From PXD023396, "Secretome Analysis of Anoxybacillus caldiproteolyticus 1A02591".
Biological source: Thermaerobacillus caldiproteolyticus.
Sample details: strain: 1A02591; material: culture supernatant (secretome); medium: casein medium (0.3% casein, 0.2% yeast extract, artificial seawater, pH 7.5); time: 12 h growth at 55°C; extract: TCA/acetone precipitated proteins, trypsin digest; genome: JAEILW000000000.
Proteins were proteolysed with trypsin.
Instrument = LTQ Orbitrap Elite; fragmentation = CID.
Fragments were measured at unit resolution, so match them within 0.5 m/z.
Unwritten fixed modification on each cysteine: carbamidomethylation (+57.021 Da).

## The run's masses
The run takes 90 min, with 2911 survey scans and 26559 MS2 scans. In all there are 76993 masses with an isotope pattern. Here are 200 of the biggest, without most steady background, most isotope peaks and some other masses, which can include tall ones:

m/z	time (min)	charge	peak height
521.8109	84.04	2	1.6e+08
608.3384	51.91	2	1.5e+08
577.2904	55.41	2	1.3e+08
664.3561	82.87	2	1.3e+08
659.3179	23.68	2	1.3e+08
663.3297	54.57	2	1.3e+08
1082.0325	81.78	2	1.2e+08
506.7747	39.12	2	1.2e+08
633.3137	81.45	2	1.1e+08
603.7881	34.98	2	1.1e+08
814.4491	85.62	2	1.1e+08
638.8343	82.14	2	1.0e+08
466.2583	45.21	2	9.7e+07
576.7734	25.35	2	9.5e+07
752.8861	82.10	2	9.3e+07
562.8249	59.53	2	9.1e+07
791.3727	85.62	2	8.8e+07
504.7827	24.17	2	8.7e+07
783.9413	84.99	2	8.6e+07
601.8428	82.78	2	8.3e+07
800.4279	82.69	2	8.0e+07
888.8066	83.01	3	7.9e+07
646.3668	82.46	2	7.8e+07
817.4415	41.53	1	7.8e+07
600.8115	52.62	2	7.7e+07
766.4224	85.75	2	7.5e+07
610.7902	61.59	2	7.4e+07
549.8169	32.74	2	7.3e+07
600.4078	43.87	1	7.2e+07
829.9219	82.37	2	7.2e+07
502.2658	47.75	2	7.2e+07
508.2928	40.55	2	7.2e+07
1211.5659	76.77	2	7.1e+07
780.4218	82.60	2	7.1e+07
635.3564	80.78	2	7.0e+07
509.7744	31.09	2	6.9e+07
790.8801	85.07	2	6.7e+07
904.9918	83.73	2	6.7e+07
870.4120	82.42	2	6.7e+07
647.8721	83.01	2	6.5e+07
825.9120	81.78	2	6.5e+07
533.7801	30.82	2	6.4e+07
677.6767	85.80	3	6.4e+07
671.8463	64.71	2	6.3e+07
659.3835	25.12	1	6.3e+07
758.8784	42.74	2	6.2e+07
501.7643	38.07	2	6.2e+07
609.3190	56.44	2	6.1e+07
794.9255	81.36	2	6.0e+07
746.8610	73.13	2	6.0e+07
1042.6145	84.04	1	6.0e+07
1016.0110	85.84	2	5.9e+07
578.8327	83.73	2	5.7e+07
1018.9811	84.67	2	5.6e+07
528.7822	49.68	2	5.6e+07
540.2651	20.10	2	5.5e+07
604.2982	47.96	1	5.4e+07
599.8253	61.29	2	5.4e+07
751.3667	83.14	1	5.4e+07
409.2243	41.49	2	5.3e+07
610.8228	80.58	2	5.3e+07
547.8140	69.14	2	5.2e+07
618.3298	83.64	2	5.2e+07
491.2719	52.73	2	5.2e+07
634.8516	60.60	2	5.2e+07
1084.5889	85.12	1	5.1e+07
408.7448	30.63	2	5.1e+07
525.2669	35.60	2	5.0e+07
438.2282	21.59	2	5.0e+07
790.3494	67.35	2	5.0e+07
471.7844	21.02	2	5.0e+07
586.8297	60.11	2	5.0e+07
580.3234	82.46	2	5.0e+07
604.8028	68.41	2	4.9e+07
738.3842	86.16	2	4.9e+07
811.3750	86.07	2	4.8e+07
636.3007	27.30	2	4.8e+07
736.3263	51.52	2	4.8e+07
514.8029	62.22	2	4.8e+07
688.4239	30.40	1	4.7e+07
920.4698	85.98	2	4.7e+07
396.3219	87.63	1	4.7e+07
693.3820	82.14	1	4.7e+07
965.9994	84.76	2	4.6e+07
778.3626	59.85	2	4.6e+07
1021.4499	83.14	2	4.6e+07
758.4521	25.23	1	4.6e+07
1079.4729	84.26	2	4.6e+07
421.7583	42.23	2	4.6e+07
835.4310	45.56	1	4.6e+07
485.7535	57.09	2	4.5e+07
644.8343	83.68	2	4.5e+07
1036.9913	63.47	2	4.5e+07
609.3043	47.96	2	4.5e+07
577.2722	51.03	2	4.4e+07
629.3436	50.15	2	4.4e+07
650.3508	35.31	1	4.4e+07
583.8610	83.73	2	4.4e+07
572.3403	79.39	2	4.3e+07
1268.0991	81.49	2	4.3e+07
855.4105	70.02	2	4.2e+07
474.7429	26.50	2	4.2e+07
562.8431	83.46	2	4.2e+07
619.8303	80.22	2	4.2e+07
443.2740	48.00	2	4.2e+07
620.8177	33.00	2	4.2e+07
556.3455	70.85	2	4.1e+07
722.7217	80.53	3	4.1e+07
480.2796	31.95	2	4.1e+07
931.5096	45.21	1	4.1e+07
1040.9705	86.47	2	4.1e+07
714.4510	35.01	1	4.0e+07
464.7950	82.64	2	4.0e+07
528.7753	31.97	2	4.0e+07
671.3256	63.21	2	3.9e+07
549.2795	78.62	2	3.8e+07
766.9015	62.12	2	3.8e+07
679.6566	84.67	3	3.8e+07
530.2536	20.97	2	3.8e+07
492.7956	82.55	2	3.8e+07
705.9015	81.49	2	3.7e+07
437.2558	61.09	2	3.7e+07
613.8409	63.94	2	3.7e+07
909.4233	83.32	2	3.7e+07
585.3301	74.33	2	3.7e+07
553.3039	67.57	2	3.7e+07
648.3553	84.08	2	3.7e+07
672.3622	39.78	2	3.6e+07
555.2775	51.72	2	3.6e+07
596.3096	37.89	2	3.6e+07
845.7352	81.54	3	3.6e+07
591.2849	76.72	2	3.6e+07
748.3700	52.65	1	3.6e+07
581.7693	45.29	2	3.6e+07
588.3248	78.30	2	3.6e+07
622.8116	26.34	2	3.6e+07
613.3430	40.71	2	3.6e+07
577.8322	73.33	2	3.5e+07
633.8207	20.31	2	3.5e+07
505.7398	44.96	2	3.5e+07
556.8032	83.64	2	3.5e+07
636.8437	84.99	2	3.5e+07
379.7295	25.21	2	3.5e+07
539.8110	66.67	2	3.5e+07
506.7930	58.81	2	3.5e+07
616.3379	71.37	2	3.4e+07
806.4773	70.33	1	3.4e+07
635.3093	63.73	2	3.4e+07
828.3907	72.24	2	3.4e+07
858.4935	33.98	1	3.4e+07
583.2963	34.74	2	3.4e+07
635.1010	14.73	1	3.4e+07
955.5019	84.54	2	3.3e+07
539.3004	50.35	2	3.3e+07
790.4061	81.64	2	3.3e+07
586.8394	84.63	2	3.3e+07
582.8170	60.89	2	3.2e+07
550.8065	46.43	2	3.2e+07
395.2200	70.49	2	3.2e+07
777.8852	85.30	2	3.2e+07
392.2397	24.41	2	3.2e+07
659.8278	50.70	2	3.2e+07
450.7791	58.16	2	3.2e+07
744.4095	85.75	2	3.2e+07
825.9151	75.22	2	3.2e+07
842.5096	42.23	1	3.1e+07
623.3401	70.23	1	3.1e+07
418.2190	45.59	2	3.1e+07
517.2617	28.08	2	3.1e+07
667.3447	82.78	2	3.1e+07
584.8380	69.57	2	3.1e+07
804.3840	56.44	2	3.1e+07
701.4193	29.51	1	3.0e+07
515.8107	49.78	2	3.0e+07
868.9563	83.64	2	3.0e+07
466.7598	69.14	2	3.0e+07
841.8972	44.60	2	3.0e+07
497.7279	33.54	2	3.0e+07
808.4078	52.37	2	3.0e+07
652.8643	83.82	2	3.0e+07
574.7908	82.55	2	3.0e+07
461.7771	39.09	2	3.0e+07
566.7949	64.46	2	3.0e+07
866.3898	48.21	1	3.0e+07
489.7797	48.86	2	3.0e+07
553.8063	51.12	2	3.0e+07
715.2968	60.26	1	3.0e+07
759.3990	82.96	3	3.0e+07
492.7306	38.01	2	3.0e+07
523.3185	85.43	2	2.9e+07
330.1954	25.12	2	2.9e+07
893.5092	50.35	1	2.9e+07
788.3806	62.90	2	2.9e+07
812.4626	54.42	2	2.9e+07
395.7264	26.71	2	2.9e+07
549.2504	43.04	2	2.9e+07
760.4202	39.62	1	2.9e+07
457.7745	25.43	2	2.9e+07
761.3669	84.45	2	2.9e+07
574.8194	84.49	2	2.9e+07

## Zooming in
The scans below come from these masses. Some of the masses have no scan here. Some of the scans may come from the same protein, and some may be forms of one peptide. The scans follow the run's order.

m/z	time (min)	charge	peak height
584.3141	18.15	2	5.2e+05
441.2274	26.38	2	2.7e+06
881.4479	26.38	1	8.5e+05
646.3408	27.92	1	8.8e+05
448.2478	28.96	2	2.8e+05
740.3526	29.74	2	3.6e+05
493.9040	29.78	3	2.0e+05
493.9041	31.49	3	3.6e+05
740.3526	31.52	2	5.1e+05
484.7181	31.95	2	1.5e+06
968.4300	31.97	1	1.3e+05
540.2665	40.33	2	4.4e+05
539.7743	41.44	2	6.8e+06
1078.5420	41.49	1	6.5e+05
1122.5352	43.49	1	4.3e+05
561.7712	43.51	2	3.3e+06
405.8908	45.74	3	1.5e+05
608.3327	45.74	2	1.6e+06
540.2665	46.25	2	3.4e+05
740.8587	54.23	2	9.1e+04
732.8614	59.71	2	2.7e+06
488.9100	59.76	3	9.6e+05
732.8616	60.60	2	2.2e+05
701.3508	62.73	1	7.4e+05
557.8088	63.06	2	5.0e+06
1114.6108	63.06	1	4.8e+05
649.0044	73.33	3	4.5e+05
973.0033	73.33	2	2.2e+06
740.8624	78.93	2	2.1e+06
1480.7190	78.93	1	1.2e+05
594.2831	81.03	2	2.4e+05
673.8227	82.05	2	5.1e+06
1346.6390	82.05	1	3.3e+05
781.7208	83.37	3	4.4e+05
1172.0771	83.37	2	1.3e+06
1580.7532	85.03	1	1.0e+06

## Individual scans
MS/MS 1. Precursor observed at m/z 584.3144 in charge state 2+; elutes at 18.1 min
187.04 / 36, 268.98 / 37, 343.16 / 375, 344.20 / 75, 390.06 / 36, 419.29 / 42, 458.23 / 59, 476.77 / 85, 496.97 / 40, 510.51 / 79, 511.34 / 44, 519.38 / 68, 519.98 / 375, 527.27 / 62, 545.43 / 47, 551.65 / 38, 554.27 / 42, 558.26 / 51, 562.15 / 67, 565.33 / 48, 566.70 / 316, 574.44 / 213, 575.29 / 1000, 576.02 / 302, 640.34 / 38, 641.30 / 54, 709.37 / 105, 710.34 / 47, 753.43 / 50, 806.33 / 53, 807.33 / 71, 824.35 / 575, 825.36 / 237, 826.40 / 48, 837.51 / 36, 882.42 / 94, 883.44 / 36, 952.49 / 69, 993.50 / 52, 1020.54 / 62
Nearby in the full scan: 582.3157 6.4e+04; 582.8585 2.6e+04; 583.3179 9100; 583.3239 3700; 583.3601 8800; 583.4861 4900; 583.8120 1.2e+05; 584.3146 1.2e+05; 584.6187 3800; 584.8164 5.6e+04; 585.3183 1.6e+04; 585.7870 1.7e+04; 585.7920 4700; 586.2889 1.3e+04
Ion assignments: 268.98 b2-17, 390.06 y3, 519.98 y8^2, 527.27 y4, 575.29 prec-18^2, 640.34 y5, 641.30 b5, 753.43 y6, 837.51 a7, 882.42 y7, 883.44 y7 iso1, 993.50 b8, 1020.54 y8-18
Likeliest peptide: EREIIHSQR
Match confidence: 0.99
Not ruled out: n/a
Protein: Spore coat protein JC (HNR31_001764, A0A7W0C005, Thermaerobacillus caldiproteolyticus)

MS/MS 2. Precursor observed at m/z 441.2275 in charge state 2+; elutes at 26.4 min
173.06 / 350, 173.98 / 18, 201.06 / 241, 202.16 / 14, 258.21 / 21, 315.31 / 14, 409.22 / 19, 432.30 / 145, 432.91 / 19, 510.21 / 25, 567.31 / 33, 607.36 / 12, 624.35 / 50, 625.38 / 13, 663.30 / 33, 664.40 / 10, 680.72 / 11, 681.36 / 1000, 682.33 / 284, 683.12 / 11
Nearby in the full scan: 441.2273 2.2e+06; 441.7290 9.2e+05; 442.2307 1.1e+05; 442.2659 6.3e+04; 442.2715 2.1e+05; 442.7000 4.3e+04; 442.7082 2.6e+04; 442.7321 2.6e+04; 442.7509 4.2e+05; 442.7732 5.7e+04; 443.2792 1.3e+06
Ion assignments: 173.06 a2, 201.06 b2, 258.21 b3, 409.22 y3, 432.30 prec-18^2, 510.21 y4, 567.31 y5, 624.35 y6, 625.38 y6 iso1, 663.30 y7-18, 681.36 y7, 682.33 y7 iso1
Likeliest peptide: SIGGGTYAR
Match confidence: 0.99
Not ruled out: n/a
Protein: Succinyl-diaminopimelate desuccinylase (HNR31_000615, A0A7W0BXB9, Thermaerobacillus caldiproteolyticus)

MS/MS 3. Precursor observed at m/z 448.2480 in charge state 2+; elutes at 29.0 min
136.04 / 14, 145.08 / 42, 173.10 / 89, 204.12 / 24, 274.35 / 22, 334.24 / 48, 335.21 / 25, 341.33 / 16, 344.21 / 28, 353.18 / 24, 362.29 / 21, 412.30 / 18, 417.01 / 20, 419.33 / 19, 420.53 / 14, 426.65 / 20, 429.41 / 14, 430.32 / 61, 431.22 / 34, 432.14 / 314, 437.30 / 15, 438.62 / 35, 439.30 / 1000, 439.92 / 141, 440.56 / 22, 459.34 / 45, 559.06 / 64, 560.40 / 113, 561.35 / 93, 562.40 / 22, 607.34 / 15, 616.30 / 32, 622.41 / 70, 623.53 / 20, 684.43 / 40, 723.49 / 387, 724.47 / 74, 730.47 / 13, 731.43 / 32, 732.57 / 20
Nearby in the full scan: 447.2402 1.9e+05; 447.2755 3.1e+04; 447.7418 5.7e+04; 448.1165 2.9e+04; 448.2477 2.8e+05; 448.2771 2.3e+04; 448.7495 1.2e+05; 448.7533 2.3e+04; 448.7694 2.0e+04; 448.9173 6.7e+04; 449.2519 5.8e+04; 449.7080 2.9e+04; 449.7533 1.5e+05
Ion assignments: 145.08 a2, 173.10 b2, 274.35 b3, 362.29 y6^2, 439.30 prec-18^2, 459.34 y4, 622.41 y5, 623.53 y5 iso1, 723.49 y6, 724.47 y6 iso1, 731.43 b7-18, 732.57 b7-18 iso1
Likeliest peptide: TATYIQAK
Match confidence: 0.40
Not ruled out: n/a
Protein: Spore coat protein JC (HNR31_001764, A0A7W0C005, Thermaerobacillus caldiproteolyticus), if the peptide is right

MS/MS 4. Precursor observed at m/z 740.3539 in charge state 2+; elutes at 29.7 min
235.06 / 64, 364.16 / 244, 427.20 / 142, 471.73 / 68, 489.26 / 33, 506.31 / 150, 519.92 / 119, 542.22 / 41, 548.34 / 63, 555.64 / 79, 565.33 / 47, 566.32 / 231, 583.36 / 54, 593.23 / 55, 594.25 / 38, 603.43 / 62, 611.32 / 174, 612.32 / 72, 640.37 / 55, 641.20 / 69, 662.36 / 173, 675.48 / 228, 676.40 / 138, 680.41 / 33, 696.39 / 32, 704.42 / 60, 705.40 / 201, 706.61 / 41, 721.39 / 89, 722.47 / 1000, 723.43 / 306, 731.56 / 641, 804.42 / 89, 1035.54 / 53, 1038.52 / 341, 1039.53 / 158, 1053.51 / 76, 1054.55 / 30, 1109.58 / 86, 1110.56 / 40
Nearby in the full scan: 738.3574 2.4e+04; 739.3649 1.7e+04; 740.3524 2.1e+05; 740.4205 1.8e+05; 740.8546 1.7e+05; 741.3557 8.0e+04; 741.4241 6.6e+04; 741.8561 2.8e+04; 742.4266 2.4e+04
Ion assignments: 427.20 y3, 519.92 y8^2, 542.22 y4, 640.37 y11^2, 641.20 y5, 731.56 prec-18^2, 804.42 y6, 1035.54 b10-18, 1038.52 y8, 1039.53 y8 iso1, 1053.51 b10, 1054.55 b10 iso1, 1109.58 y9, 1110.56 y9 iso1
Likeliest peptide: EAGIAPHYVDHDR
Match confidence: 0.99
Not ruled out: n/a
Protein: Spore coat protein JC (HNR31_001764, A0A7W0C005, Thermaerobacillus caldiproteolyticus)

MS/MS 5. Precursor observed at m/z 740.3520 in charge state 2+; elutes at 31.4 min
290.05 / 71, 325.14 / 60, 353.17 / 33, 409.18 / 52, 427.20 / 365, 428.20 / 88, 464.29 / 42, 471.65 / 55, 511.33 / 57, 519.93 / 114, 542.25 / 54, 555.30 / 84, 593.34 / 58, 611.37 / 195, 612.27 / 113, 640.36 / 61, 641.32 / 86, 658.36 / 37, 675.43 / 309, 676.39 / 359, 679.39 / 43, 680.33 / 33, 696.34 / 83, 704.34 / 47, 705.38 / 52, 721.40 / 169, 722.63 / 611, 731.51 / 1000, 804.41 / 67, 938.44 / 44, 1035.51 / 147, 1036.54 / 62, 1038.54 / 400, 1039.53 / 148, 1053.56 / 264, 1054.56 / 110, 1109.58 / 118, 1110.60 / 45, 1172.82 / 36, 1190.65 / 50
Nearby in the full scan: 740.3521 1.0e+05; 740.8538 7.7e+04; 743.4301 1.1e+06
The same precursor as scan 4, but 2 min later. The peaks in common include scan 4's y3, y4, y5, y6, y8, y8^2, y9 and y11^2.
Ion assignments: 290.05 y2, 353.17 b4-18, 409.18 y3-18, 427.20 y3, 428.20 y3 iso1, 519.93 y8^2, 542.25 y4, 555.30 y9^2, 640.36 y11^2, 641.32 y5, 658.36 b7-18, 676.39 b7, 731.51 prec-18^2, 804.41 y6, 938.44 b9, 1035.51 b10-18, 1038.54 y8, 1039.53 y8 iso1, 1053.56 b10, 1054.56 b10 iso1, 1109.58 y9, 1110.60 y9 iso1, 1190.65 b11
Likeliest peptide: EAGIAPHYVDHDR
Match confidence: 0.99
Not ruled out: n/a
Protein: Spore coat protein JC (HNR31_001764, A0A7W0C005, Thermaerobacillus caldiproteolyticus)

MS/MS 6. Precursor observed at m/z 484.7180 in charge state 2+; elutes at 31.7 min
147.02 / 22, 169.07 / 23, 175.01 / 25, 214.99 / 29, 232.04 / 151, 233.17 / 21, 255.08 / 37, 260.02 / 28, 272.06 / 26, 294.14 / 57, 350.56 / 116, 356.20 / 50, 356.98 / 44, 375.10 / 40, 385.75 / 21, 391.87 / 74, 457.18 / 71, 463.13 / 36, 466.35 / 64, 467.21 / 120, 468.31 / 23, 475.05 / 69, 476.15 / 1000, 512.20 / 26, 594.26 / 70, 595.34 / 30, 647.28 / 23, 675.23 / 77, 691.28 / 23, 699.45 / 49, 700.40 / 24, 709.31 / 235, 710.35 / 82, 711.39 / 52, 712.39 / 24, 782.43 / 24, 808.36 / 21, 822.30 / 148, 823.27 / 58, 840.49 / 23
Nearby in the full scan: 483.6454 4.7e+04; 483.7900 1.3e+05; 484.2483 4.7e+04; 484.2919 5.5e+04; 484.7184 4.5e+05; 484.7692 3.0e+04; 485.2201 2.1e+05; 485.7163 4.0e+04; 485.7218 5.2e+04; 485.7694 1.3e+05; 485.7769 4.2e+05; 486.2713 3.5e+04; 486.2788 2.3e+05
Ion assignments: 147.02 y1, 232.04 a2, 260.02 b2, 294.14 y2, 375.10 b3, 457.18 y3, 476.15 prec-18^2, 512.20 b4, 594.26 y4, 595.34 y4 iso1, 675.23 b5, 691.28 y5-18, 709.31 y5, 710.35 y5 iso1, 808.36 y6, 822.30 b6, 823.27 b6 iso1
Likeliest peptide: CVDHYFK
Match confidence: 0.99
Not ruled out: n/a
Protein: Succinyl-diaminopimelate desuccinylase (HNR31_000615, A0A7W0BXB9, Thermaerobacillus caldiproteolyticus)

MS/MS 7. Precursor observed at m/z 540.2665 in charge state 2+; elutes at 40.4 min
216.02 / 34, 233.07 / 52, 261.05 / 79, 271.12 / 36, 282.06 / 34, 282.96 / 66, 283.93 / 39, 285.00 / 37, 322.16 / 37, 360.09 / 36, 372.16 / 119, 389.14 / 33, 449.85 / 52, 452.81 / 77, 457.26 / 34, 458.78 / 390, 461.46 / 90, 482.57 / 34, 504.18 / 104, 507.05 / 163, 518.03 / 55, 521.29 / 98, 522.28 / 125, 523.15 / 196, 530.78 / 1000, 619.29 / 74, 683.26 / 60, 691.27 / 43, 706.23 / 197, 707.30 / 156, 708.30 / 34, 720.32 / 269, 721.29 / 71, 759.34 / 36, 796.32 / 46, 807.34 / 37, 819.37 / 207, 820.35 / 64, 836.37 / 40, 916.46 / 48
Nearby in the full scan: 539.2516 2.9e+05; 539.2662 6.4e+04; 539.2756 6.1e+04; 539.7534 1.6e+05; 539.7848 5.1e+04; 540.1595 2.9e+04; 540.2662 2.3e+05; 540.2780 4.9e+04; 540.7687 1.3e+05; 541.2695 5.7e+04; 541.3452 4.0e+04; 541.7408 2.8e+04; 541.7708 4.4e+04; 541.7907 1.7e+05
Ion assignments: 233.07 a2, 261.05 b2, 360.09 b3, 372.16 y3-17, 389.14 y3, 458.78 y8^2, 504.18 y4, 530.78 prec-18^2, 619.29 y5, 691.27 b6, 720.32 y6, 721.29 y6 iso1, 819.37 y7, 820.35 y7 iso1
Likeliest peptide: YPVTN[+0.9840]DIEK
Match confidence: 0.99
Not ruled out: n/a
Protein: Succinyl-diaminopimelate desuccinylase (HNR31_000615, A0A7W0BXB9, Thermaerobacillus caldiproteolyticus)

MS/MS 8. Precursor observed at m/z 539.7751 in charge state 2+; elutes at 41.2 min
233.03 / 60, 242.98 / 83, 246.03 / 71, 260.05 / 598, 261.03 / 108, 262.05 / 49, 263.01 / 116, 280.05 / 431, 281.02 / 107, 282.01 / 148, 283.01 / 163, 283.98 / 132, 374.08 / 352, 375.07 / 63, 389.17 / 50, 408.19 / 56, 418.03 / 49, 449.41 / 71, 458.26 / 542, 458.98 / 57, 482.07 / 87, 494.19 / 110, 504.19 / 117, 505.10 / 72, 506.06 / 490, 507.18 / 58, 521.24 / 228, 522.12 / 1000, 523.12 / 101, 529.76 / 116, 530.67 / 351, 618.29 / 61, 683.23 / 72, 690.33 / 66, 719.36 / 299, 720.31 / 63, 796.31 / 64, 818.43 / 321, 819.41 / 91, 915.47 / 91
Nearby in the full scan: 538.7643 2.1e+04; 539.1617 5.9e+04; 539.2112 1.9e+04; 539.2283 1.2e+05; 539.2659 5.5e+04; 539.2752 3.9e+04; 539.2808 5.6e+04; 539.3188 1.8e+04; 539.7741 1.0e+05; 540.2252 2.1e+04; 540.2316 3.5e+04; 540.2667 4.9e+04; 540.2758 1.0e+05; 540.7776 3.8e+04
Ion assignments: 233.03 a2, 242.98 b2-18, 389.17 y3, 449.41 y8-18^2, 458.26 y8^2, 504.19 y4, 530.67 prec-18^2, 618.29 y5, 690.33 b6, 719.36 y6, 720.31 y6 iso1, 818.43 y7, 819.41 y7 iso1, 915.47 y8
Likeliest peptide: YPVTNDIEK
Match confidence: 0.99
Not ruled out: n/a
Protein: Succinyl-diaminopimelate desuccinylase (HNR31_000615, A0A7W0BXB9, Thermaerobacillus caldiproteolyticus)

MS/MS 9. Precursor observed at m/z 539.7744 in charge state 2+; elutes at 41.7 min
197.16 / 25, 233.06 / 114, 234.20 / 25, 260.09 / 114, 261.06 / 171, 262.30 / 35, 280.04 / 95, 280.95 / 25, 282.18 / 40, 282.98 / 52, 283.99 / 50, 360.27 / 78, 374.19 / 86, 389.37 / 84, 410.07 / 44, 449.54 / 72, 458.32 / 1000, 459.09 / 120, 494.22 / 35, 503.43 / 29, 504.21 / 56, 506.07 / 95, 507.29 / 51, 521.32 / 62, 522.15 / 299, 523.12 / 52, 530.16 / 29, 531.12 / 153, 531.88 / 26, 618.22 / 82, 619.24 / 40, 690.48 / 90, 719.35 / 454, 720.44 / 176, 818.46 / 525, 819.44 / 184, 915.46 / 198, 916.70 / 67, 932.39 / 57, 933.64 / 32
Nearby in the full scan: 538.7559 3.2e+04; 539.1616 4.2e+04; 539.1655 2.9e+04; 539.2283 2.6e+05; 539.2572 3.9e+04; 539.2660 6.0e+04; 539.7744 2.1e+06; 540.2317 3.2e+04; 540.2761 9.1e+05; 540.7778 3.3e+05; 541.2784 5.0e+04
Same precursor as scan 8. Shared peaks include scan 8's b6, y3, y4, y5, y6, y7, y8 and y8^2.
Ion assignments: 233.06 a2, 261.06 b2, 389.37 y3, 458.32 y8^2, 504.21 y4, 618.22 y5, 619.24 y5 iso1, 690.48 b6, 719.35 y6, 720.44 y6 iso1, 818.46 y7, 819.44 y7 iso1, 915.46 y8, 932.39 b8
Likeliest peptide: YPVTNDIEK
Match confidence: 0.98
Not ruled out: n/a
Protein: Succinyl-diaminopimelate desuccinylase (HNR31_000615, A0A7W0BXB9, Thermaerobacillus caldiproteolyticus)

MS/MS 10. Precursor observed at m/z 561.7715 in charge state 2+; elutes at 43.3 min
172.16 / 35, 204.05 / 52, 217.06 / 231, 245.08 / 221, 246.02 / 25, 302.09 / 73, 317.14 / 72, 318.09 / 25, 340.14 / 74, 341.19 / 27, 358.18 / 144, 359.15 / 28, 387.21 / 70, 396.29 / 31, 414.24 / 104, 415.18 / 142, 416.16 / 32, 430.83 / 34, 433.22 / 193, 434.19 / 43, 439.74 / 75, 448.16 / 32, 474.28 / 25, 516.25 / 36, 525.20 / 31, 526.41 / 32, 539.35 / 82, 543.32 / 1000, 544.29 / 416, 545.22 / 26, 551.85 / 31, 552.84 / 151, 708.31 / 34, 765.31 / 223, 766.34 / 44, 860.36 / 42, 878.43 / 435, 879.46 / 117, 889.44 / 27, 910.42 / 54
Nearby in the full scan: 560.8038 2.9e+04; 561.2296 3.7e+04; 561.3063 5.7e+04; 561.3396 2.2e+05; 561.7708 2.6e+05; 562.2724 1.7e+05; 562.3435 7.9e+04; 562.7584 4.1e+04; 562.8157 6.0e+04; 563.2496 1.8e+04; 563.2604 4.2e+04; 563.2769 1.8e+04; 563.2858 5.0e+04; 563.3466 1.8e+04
Ion assignments: 217.06 a2 or y2-17, 245.08 b2, 340.14 b3-18, 358.18 b3, 359.15 b3 iso1, 387.21 a4, 415.18 b4, 416.16 b4 iso1, 439.74 y8^2, 474.28 y4-18, 516.25 b5, 552.84 prec-18^2, 708.31 y6, 765.31 y7, 766.34 y7 iso1, 860.36 y8-18, 878.43 y8, 879.46 y8 iso1, 889.44 b8
Likeliest peptide: MIIGTDEESK
Match confidence: 0.99
Not ruled out: n/a
Protein: Succinyl-diaminopimelate desuccinylase (HNR31_000615, A0A7W0BXB9, Thermaerobacillus caldiproteolyticus)

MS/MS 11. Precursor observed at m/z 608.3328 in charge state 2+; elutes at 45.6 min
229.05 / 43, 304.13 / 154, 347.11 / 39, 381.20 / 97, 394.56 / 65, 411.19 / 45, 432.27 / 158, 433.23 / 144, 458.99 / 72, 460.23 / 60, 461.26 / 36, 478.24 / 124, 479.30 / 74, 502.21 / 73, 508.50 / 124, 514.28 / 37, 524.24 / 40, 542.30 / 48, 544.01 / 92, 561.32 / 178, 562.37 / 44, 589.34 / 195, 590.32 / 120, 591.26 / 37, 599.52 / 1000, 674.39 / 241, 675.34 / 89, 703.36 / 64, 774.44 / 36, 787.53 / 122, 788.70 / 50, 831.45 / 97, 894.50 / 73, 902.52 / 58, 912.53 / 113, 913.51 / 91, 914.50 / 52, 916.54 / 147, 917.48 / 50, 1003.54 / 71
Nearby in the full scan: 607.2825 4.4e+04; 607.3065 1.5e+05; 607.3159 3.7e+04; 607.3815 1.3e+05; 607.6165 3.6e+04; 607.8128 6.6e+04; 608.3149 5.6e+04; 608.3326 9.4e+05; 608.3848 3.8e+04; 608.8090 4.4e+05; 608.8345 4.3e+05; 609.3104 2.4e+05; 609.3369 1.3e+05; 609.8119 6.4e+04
Ion assignments: 304.13 y2, 411.19 b4-18, 433.23 y3, 458.99 y7^2, 508.50 y8^2, 514.28 a5, 524.24 b5-18, 542.30 b5, 544.01 y9^2, 561.32 y4, 562.37 y4 iso1, 599.52 prec-18^2, 674.39 y5, 675.34 y5 iso1, 787.53 y6, 788.70 y6 iso1, 894.50 b8-18, 912.53 b8, 916.54 y7, 917.48 y7 iso1
Likeliest peptide: EAVEILKEER
Match confidence: 0.99
Not ruled out: n/a
Protein: Spore coat protein JC (HNR31_001764, A0A7W0C005, Thermaerobacillus caldiproteolyticus)

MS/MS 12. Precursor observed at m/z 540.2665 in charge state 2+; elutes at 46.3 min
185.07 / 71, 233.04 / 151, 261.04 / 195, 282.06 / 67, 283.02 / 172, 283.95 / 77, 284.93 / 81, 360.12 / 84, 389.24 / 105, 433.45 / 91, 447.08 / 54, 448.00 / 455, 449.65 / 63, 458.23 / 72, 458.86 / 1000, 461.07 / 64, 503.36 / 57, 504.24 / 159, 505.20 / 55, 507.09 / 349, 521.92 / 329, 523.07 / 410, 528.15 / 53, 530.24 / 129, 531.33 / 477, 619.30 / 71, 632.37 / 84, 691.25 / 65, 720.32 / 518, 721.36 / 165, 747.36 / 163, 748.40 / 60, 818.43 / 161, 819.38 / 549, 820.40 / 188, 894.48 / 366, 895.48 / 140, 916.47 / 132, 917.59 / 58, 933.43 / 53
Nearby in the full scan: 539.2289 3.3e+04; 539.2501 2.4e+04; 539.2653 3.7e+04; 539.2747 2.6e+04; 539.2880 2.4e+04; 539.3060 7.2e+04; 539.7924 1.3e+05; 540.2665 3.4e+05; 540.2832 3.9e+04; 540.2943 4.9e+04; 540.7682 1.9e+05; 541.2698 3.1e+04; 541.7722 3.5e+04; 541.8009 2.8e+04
The same precursor as scan 7, but 6 min later. Recurring here: that scan's b3, b6, y3, y4, y5, y6, y7 and y8^2.
Ion assignments: 233.04 a2, 261.04 b2, 360.12 b3, 389.24 y3, 458.86 y8^2, 461.07 b4, 504.24 y4, 505.20 y4 iso1, 531.33 prec-18^2, 619.30 y5, 691.25 b6, 720.32 y6, 721.36 y6 iso1, 819.38 y7, 820.40 y7 iso1, 916.47 y8, 917.59 y8 iso1, 933.43 b8
Likeliest peptide: YPVTN[+0.9840]DIEK
Match confidence: 0.98
Not ruled out: n/a
Protein: Succinyl-diaminopimelate desuccinylase (HNR31_000615, A0A7W0BXB9, Thermaerobacillus caldiproteolyticus)

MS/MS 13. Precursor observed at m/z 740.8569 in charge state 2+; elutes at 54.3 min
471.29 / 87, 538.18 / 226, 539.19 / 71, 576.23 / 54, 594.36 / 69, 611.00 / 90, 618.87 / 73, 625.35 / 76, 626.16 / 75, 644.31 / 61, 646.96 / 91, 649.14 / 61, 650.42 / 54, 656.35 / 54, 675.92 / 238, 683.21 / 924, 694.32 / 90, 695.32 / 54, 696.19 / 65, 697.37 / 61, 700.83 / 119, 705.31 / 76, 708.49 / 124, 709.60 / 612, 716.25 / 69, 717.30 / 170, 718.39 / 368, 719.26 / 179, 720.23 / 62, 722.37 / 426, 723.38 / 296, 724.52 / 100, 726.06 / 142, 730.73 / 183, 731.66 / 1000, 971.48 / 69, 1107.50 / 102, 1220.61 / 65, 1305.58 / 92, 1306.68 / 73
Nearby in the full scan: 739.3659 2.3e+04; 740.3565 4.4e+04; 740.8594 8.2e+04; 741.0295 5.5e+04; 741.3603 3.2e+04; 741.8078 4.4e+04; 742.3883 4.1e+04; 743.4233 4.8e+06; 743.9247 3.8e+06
Ion assignments: 471.29 y3-18, 576.23 y4, 611.00 y10^2, 705.31 y5, 731.66 prec-18^2, 1107.50 y9, 1220.61 y10
Likeliest peptide: M[+15.9949]IIGTDEESKWR
Match confidence: 0.98
Not ruled out: n/a
Protein: Succinyl-diaminopimelate desuccinylase (HNR31_000615, A0A7W0BXB9, Thermaerobacillus caldiproteolyticus)

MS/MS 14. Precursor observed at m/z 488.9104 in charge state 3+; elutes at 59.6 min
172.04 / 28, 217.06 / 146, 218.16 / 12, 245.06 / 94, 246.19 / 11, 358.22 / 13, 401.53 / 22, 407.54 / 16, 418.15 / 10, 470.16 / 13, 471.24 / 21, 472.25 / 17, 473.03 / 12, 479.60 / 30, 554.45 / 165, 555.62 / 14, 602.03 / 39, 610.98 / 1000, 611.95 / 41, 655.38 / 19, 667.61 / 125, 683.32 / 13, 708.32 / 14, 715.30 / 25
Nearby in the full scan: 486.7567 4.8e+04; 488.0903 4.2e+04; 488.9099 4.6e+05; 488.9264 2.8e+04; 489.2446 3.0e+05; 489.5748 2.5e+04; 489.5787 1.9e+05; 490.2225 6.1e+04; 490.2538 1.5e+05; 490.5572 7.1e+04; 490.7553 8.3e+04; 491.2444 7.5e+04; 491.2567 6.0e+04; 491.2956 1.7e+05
Ion assignments: 217.06 a2, 245.06 b2, 471.24 y3-18, 479.60 b9-18^2, 554.45 y9^2, 602.03 y10-18^2, 610.98 y10^2, 667.61 y11^2
Likeliest peptide: MIIGTDEESKWR
Match confidence: 0.90
Not ruled out: n/a
Protein: Succinyl-diaminopimelate desuccinylase (HNR31_000615, A0A7W0BXB9, Thermaerobacillus caldiproteolyticus)

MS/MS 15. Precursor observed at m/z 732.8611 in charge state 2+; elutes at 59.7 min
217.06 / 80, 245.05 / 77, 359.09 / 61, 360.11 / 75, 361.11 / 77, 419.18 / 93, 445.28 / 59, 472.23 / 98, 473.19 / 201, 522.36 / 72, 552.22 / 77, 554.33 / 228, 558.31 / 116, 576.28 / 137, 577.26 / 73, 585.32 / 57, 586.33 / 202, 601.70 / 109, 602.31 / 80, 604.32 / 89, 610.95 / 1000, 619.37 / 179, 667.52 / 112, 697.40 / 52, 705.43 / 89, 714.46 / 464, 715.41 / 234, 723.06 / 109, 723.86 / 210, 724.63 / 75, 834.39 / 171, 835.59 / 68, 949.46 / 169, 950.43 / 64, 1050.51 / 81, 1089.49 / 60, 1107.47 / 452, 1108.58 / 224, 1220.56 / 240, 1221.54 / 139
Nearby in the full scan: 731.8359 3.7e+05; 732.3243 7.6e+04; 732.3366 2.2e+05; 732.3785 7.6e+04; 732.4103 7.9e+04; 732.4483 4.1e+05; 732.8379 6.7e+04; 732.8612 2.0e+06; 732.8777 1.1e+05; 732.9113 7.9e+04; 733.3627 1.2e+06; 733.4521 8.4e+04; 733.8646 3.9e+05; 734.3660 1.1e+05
The same neutral mass as scan 14, in a different charge state and at about the same time. The peaks in common include scan 14's b2, y9^2, y10^2 and y11^2.
Ion assignments: 217.06 a2, 245.05 b2, 361.11 y2, 472.23 y3-17, 554.33 y9^2, 558.31 y4-18, 576.28 y4, 610.95 y10^2, 667.52 y11^2, 705.43 y5, 723.86 prec-18^2, 834.39 y6, 835.59 y6 iso1, 949.46 y7, 950.43 y7 iso1, 1050.51 y8, 1089.49 y9-18, 1107.47 y9, 1108.58 y9 iso1, 1220.56 y10, 1221.54 y10 iso1
Likeliest peptide: MIIGTDEESKWR
Match confidence: 0.99
Not ruled out: n/a
Protein: Succinyl-diaminopimelate desuccinylase (HNR31_000615, A0A7W0BXB9, Thermaerobacillus caldiproteolyticus)

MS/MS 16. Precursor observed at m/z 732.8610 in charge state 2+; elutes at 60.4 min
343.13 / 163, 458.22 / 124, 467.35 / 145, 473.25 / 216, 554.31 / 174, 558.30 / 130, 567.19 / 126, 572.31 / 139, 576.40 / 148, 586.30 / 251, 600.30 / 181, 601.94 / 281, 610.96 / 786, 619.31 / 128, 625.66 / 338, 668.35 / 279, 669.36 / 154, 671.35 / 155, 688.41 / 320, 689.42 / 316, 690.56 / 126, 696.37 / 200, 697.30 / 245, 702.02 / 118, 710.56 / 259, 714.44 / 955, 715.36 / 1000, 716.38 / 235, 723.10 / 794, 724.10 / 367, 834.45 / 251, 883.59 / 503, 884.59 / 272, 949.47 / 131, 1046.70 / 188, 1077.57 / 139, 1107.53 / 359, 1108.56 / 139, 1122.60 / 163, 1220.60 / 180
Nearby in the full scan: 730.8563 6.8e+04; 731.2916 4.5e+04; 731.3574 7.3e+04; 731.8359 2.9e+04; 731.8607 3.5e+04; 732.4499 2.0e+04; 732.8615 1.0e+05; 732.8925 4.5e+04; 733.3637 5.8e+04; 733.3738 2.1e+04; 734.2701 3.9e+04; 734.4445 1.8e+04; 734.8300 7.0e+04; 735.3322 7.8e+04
The same precursor as scan 15. The peaks in common include that scan's y4, y6, y7, y9, y9^2, y10 and y10^2.
Ion assignments: 343.13 y2-18, 554.31 y9^2, 558.30 y4-18, 576.40 y4, 610.96 y10^2, 688.41 y5-17, 834.45 y6, 949.47 y7, 1107.53 y9, 1108.56 y9 iso1, 1220.60 y10
Likeliest peptide: MIIGTDEESKWR
Match confidence: 0.90
Not ruled out: n/a
Protein: Succinyl-diaminopimelate desuccinylase (HNR31_000615, A0A7W0BXB9, Thermaerobacillus caldiproteolyticus)

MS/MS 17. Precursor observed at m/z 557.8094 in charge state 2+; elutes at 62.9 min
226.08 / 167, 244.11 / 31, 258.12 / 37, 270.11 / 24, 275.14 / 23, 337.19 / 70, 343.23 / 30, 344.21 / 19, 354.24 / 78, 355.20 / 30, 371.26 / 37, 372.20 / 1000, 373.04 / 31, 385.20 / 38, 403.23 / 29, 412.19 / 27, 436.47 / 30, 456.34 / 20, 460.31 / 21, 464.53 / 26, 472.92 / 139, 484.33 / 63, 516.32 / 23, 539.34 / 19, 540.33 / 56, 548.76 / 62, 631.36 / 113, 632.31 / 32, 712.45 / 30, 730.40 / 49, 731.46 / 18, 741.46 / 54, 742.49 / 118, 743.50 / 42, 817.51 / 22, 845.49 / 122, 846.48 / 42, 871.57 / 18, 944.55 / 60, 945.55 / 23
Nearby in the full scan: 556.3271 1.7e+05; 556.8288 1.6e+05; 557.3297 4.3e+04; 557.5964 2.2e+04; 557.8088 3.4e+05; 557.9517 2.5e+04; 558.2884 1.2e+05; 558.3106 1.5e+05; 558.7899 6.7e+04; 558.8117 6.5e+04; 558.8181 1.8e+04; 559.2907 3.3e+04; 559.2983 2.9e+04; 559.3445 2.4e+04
Ion assignments: 258.12 y2-17, 270.11 b3, 275.14 y2, 403.23 y3, 472.92 y8^2, 484.33 b5, 516.32 y4, 631.36 y5, 632.31 y5 iso1, 730.40 y6, 731.46 y6 iso1, 845.49 y7, 846.48 y7 iso1, 944.55 y8, 945.55 y8 iso1
Likeliest peptide: GIVDVDLQQK
Match confidence: 0.99
Not ruled out: n/a
Protein: Succinyl-diaminopimelate desuccinylase (HNR31_000615, A0A7W0BXB9, Thermaerobacillus caldiproteolyticus)

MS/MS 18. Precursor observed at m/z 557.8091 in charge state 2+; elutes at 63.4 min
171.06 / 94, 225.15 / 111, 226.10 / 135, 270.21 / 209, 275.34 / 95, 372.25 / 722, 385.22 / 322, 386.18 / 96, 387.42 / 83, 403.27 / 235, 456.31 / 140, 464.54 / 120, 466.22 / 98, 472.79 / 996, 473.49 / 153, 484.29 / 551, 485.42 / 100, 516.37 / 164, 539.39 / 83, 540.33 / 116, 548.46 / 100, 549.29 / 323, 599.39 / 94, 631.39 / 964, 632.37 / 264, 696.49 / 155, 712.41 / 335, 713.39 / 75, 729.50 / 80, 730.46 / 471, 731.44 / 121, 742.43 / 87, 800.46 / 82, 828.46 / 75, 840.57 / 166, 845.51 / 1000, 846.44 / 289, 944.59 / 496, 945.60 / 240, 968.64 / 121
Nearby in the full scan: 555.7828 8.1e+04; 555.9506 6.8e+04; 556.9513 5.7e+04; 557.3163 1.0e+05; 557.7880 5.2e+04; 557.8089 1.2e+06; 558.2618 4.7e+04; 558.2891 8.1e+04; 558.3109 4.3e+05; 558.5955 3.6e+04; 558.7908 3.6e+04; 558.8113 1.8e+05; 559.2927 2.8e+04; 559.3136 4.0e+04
The same precursor as scan 17. Shared peaks include that scan's y2, y3, y4, y5, y6, y7, y8 and y8^2.
Ion assignments: 171.06 b2, 270.21 b3, 275.34 y2, 385.22 b4, 386.18 b4 iso1, 403.27 y3, 456.31 a5, 466.22 b5-18, 472.79 y8^2, 484.29 b5, 485.42 b5 iso1, 516.37 y4, 549.29 prec-18^2, 599.39 b6, 631.39 y5, 632.37 y5 iso1, 712.41 b7, 730.46 y6, 731.44 y6 iso1, 828.46 y7-17, 840.57 b8, 845.51 y7, 846.44 y7 iso1, 944.59 y8, 945.60 y8 iso1, 968.64 b9
Likeliest peptide: GIVDVDLQQK
Match confidence: 0.99
Not ruled out: n/a
Protein: Succinyl-diaminopimelate desuccinylase (HNR31_000615, A0A7W0BXB9, Thermaerobacillus caldiproteolyticus)

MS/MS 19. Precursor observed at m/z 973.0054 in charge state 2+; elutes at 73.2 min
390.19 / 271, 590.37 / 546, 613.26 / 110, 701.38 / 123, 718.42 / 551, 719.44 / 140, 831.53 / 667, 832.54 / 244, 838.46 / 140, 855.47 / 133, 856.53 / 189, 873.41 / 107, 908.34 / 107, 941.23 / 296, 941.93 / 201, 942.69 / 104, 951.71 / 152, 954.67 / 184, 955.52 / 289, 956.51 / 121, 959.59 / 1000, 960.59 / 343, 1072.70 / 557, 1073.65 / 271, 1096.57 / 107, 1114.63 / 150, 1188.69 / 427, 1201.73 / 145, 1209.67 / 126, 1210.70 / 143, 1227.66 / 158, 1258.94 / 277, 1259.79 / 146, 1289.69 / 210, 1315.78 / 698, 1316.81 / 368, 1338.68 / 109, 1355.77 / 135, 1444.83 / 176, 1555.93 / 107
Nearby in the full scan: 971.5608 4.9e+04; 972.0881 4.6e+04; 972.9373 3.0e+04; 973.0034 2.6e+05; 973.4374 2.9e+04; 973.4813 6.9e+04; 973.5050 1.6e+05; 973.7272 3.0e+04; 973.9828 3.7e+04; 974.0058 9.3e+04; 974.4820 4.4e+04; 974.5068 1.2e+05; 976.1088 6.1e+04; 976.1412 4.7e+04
Ion assignments: 390.19 y4, 590.37 y6, 613.26 b6-17, 701.38 y7-17, 718.42 y7, 719.44 y7 iso1, 831.53 y8, 832.54 y8 iso1, 855.47 b9-18, 856.53 b9-17, 873.41 b9, 959.59 y9, 960.59 y9 iso1, 1072.70 y10, 1073.65 y10 iso1, 1096.57 b11-18, 1114.63 b11, 1201.73 y11, 1209.67 b12-18, 1210.70 b12-17, 1227.66 b12, 1258.94 y12, 1259.79 y12 iso1, 1315.78 y13, 1316.81 y13 iso1, 1338.68 b13-17, 1355.77 b13, 1444.83 y14, 1555.93 b15
Likeliest peptide: LTATNEGGEIQLQSLSAGR
Match confidence: 0.99
Not ruled out: n/a
Protein: Succinyl-diaminopimelate desuccinylase (HNR31_000615, A0A7W0BXB9, Thermaerobacillus caldiproteolyticus)

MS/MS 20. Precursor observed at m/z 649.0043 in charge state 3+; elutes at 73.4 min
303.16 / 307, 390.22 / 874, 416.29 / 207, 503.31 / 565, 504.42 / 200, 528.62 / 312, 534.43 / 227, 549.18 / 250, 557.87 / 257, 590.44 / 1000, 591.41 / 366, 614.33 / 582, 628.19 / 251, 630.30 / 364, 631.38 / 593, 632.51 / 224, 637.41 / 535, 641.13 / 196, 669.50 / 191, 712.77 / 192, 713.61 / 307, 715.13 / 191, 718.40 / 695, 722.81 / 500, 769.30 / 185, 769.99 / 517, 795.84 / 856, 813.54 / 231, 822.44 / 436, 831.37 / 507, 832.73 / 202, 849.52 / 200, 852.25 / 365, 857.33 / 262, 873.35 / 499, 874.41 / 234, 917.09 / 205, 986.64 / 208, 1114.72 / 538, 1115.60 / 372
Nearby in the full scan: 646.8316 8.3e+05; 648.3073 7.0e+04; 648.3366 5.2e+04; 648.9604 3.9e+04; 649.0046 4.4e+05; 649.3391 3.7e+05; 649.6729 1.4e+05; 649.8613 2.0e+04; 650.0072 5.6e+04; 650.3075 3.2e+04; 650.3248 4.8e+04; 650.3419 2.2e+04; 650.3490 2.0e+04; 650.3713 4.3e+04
The same neutral mass as scan 19, at another charge and at about the same time. Shared peaks include that scan's b9, y4, y6, y7 and y8.
Ion assignments: 303.16 y3, 390.22 y4, 416.29 y8^2, 503.31 y5, 504.42 y5 iso1, 557.87 b11^2, 590.44 y6, 591.41 y6 iso1, 614.33 b12^2, 630.30 b6, 669.50 b13-18^2, 712.77 b14-18^2, 718.40 y7, 722.81 y14^2, 831.37 y8, 873.35 b9, 874.41 b9 iso1
Likeliest peptide: LTATNEGGEIQLQSLSAGR
Match confidence: 0.99
Not ruled out: n/a
Protein: Succinyl-diaminopimelate desuccinylase (HNR31_000615, A0A7W0BXB9, Thermaerobacillus caldiproteolyticus)

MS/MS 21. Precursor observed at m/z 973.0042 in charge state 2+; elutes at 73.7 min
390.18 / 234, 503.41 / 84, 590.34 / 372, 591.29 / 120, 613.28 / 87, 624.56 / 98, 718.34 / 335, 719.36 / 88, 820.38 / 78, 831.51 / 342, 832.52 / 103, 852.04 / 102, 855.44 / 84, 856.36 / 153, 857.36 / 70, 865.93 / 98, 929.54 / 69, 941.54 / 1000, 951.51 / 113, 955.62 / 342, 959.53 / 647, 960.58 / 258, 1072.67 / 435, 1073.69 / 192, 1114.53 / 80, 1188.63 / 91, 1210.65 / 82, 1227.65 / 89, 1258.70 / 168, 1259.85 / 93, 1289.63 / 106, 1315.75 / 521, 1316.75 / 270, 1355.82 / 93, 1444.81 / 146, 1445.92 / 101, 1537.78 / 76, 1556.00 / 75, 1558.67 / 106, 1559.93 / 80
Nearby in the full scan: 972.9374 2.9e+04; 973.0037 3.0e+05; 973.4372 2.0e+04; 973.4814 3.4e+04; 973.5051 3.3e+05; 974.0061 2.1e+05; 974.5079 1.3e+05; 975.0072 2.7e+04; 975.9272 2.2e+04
Same precursor as scan 19. Shared peaks include scan 19's y6, y7, y8, y9, y10, y12, y13 and y14.
Ion assignments: 390.18 y4, 503.41 y5, 590.34 y6, 591.29 y6 iso1, 613.28 b6-17, 718.34 y7, 719.36 y7 iso1, 831.51 y8, 832.52 y8 iso1, 855.44 b9-18, 856.36 b9-17, 857.36 b9-17 iso1, 865.93 y17^2, 941.54 y9-18, 959.53 y9, 960.58 y9 iso1, 1072.67 y10, 1073.69 y10 iso1, 1114.53 b11, 1210.65 b12-17, 1227.65 b12, 1258.70 y12, 1259.85 y12 iso1, 1315.75 y13, 1316.75 y13 iso1, 1355.82 b13, 1444.81 y14, 1445.92 y14 iso1, 1537.78 b15-18, 1556.00 b15, 1558.67 y15
Likeliest peptide: LTATNEGGEIQLQSLSAGR
Match confidence: 0.99
Not ruled out: n/a
Protein: Succinyl-diaminopimelate desuccinylase (HNR31_000615, A0A7W0BXB9, Thermaerobacillus caldiproteolyticus)

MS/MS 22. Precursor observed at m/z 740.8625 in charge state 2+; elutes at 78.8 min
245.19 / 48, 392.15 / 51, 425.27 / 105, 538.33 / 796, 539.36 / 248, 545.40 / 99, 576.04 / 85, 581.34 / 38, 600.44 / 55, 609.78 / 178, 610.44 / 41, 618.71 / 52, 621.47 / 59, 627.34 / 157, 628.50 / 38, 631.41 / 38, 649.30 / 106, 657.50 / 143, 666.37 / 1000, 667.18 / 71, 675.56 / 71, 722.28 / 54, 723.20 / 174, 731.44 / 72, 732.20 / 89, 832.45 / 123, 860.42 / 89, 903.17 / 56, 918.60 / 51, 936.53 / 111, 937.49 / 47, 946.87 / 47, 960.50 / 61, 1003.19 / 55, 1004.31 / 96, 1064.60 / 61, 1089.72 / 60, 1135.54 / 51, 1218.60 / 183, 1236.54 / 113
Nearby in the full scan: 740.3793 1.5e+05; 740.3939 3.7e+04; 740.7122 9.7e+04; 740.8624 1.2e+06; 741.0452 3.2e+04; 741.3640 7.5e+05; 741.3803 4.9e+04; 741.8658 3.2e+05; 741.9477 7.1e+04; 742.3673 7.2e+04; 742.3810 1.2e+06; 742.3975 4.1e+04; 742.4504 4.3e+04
Ion assignments: 392.15 b3, 545.40 y5, 631.41 b5-18, 649.30 b5, 722.28 a6, 731.44 y7, 832.45 y8, 936.53 b8, 937.49 b8 iso1, 960.50 y9, 1064.60 b9, 1089.72 y10, 1135.54 b10, 1218.60 y11, 1236.54 b11
Likeliest peptide: VYEEQTGEQATLL
Match confidence: 0.99
Not ruled out: n/a
Protein: Succinyl-diaminopimelate desuccinylase (HNR31_000615, A0A7W0BXB9, Thermaerobacillus caldiproteolyticus)

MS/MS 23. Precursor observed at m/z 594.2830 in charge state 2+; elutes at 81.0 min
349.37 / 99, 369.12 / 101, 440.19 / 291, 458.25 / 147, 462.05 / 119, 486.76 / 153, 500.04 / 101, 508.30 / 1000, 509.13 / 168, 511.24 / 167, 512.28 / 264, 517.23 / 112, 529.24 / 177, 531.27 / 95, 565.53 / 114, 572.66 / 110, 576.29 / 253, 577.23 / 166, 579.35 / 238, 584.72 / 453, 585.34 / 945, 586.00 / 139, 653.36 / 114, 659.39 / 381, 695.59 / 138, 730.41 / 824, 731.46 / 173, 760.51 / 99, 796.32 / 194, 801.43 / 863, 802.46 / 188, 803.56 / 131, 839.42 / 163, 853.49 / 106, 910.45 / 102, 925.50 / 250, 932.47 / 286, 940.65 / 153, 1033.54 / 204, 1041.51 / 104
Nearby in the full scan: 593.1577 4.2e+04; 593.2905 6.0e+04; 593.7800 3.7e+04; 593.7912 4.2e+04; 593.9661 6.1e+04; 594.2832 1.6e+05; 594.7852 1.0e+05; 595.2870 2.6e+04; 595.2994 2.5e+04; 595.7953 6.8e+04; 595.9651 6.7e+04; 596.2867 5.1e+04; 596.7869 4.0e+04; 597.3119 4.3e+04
Ion assignments: 349.37 y3, 369.12 b4-18, 440.19 b5-18, 458.25 b5, 508.30 y9-18^2, 511.24 b6-18, 512.28 y4, 529.24 b6, 585.34 prec-18^2, 659.39 y5, 730.41 y6, 731.46 y6 iso1, 801.43 y7, 802.46 y7 iso1, 839.42 b8, 910.45 b9, 932.47 y8, 1033.54 y9, 1041.51 b10
Likeliest peptide: GPTMAAFYAMK
Match confidence: 0.99
Not ruled out: n/a
Protein: Succinyl-diaminopimelate desuccinylase (HNR31_000615, A0A7W0BXB9, Thermaerobacillus caldiproteolyticus)

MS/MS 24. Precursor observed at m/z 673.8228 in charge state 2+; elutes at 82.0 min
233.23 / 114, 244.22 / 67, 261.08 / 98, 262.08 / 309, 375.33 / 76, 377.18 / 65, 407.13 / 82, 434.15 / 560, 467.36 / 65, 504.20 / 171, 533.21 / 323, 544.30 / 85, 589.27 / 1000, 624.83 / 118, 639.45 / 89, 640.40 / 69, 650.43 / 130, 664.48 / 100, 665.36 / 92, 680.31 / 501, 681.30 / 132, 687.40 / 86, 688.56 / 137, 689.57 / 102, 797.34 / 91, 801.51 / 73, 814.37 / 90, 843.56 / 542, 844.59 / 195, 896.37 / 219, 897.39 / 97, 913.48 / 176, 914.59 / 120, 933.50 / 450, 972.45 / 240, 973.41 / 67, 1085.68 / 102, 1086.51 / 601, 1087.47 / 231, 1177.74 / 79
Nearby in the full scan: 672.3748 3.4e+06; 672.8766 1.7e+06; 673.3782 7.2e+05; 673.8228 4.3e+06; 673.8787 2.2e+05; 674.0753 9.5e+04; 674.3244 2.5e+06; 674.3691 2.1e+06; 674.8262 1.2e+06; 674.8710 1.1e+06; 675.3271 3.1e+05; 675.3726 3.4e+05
Ion assignments: 233.23 a2, 244.22 y2-18, 261.08 b2, 262.08 y2, 375.33 b3, 377.18 y3, 434.15 y4, 504.20 b4, 533.21 y5, 680.31 y6, 681.30 y6 iso1, 797.34 b6-17, 814.37 b6, 843.56 y7, 844.59 y7 iso1, 896.37 b7-17, 897.39 b7-17 iso1, 913.48 b7, 914.59 b7 iso1, 972.45 y8, 973.41 y8 iso1, 1086.51 y9, 1087.47 y9 iso1
Likeliest peptide: FLNEYFVGDSR
Match confidence: 0.99
Not ruled out: n/a
Protein: Succinyl-diaminopimelate desuccinylase (HNR31_000615, A0A7W0BXB9, Thermaerobacillus caldiproteolyticus)

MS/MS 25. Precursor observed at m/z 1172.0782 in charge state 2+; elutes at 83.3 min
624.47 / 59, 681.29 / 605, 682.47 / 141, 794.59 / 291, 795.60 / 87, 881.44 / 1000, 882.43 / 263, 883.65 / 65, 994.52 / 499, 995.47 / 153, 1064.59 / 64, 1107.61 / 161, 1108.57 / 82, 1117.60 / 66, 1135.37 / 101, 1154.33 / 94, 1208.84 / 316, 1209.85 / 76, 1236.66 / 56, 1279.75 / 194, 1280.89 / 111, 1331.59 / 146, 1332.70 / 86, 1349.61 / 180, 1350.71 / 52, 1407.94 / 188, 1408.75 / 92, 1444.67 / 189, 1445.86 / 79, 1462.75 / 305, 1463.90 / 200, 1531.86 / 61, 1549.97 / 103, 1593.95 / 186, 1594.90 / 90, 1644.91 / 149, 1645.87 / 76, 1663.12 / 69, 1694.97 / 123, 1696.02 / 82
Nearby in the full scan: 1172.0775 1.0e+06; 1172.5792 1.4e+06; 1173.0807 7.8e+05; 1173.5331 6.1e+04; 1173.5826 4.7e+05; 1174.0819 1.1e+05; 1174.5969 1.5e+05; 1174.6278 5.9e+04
Against scan 22, this peptide measures about 862.43 Da heavier. The peaks in common include scan 22's b9, b10 and b11. Moved by the same mass: that scan's y5 to 1407.94 (y14 here), y7 to 1593.95 (y16 here), y8 to 1694.97 (y17 here).
Ion assignments: 624.47 y6, 681.29 y7, 682.47 y7 iso1, 794.59 y8, 795.60 y8 iso1, 881.44 y9, 882.43 y9 iso1, 994.52 y10, 995.47 y10 iso1, 1064.59 b9, 1107.61 y11, 1108.57 y11 iso1, 1117.60 b10-18, 1135.37 b10, 1208.84 y12, 1209.85 y12 iso1, 1236.66 b11, 1279.75 y13, 1280.89 y13 iso1, 1331.59 b12-18, 1349.61 b12, 1350.71 b12 iso1, 1407.94 y14, 1408.75 y14 iso1, 1444.67 b13-18, 1462.75 b13, 1463.90 b13 iso1, 1531.86 b14-18, 1549.97 b14, 1593.95 y16, 1594.90 y16 iso1, 1644.91 b15-18, 1663.12 b15, 1694.97 y17, 1696.02 y17 iso1
Likeliest peptide: VYEEQTGEQATLLSIGGGTYAR
Match confidence: 0.99
Not ruled out: n/a
Protein: Succinyl-diaminopimelate desuccinylase (HNR31_000615, A0A7W0BXB9, Thermaerobacillus caldiproteolyticus)

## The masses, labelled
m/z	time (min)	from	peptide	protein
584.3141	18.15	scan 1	EREIIHSQR	Spore coat protein JC (A0A7W0C005)
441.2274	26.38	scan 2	SIGGGTYAR	Succinyl-diaminopimelate desuccinylase (A0A7W0BXB9)
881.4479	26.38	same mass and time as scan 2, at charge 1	SIGGGTYAR	Succinyl-diaminopimelate desuccinylase (A0A7W0BXB9)
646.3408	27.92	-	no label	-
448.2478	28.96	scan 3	TATYIQAK (only a guess)	Spore coat protein JC (A0A7W0C005), if the peptide is right
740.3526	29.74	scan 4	EAGIAPHYVDHDR	Spore coat protein JC (A0A7W0C005)
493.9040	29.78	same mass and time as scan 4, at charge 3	EAGIAPHYVDHDR	Spore coat protein JC (A0A7W0C005)
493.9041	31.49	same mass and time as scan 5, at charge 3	EAGIAPHYVDHDR	Spore coat protein JC (A0A7W0C005)
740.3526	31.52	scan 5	EAGIAPHYVDHDR	Spore coat protein JC (A0A7W0C005)
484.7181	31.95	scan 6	CVDHYFK	Succinyl-diaminopimelate desuccinylase (A0A7W0BXB9)
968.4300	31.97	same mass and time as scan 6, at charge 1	CVDHYFK	Succinyl-diaminopimelate desuccinylase (A0A7W0BXB9)
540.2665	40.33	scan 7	YPVTN[+0.9840]DIEK	Succinyl-diaminopimelate desuccinylase (A0A7W0BXB9)
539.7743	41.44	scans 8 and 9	YPVTNDIEK	Succinyl-diaminopimelate desuccinylase (A0A7W0BXB9)
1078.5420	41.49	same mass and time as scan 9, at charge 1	YPVTNDIEK	Succinyl-diaminopimelate desuccinylase (A0A7W0BXB9)
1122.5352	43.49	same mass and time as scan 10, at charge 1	MIIGTDEESK	Succinyl-diaminopimelate desuccinylase (A0A7W0BXB9)
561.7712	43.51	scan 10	MIIGTDEESK	Succinyl-diaminopimelate desuccinylase (A0A7W0BXB9)
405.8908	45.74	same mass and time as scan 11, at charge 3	EAVEILKEER	Spore coat protein JC (A0A7W0C005)
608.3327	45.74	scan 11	EAVEILKEER	Spore coat protein JC (A0A7W0C005)
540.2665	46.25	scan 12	YPVTN[+0.9840]DIEK	Succinyl-diaminopimelate desuccinylase (A0A7W0BXB9)
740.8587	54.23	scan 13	M[+15.9949]IIGTDEESKWR	Succinyl-diaminopimelate desuccinylase (A0A7W0BXB9)
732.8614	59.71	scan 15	MIIGTDEESKWR	Succinyl-diaminopimelate desuccinylase (A0A7W0BXB9)
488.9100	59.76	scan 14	MIIGTDEESKWR	Succinyl-diaminopimelate desuccinylase (A0A7W0BXB9)
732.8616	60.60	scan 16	MIIGTDEESKWR	Succinyl-diaminopimelate desuccinylase (A0A7W0BXB9)
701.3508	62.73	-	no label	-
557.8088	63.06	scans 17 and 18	GIVDVDLQQK	Succinyl-diaminopimelate desuccinylase (A0A7W0BXB9)
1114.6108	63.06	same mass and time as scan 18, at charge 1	GIVDVDLQQK	Succinyl-diaminopimelate desuccinylase (A0A7W0BXB9)
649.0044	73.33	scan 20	LTATNEGGEIQLQSLSAGR	Succinyl-diaminopimelate desuccinylase (A0A7W0BXB9)
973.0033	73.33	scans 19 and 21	LTATNEGGEIQLQSLSAGR	Succinyl-diaminopimelate desuccinylase (A0A7W0BXB9)
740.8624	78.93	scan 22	VYEEQTGEQATLL	Succinyl-diaminopimelate desuccinylase (A0A7W0BXB9)
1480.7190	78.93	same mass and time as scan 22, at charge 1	VYEEQTGEQATLL	Succinyl-diaminopimelate desuccinylase (A0A7W0BXB9)
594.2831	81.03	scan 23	GPTMAAFYAMK	Succinyl-diaminopimelate desuccinylase (A0A7W0BXB9)
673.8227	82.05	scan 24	FLNEYFVGDSR	Succinyl-diaminopimelate desuccinylase (A0A7W0BXB9)
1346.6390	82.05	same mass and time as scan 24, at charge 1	FLNEYFVGDSR	Succinyl-diaminopimelate desuccinylase (A0A7W0BXB9)
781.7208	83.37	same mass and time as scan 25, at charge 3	VYEEQTGEQATLLSIGGGTYAR	Succinyl-diaminopimelate desuccinylase (A0A7W0BXB9)
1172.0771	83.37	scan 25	VYEEQTGEQATLLSIGGGTYAR	Succinyl-diaminopimelate desuccinylase (A0A7W0BXB9)
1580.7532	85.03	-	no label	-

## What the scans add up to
- Scans 1, 4, 5 and 11: 3 peptides of Spore coat protein JC (HNR31_001764, A0A7W0C005, Thermaerobacillus caldiproteolyticus). These scans cover residues 89-101, 163-171 and 174-183 of its 189 residues. Scan 3 may belong here too.
- Scans 2, 6, 7, 8, 9, 10, 12, 13, 14, 15, 16, 17, 18, 19, 20, 21, 22, 23, 24 and 25: 11 peptides of Succinyl-diaminopimelate desuccinylase (HNR31_000615, A0A7W0BXB9, Thermaerobacillus caldiproteolyticus). These scans cover residues 122-132, 147-165, 188-216, 306-316, 355-363 and 403-424 of its 471 residues.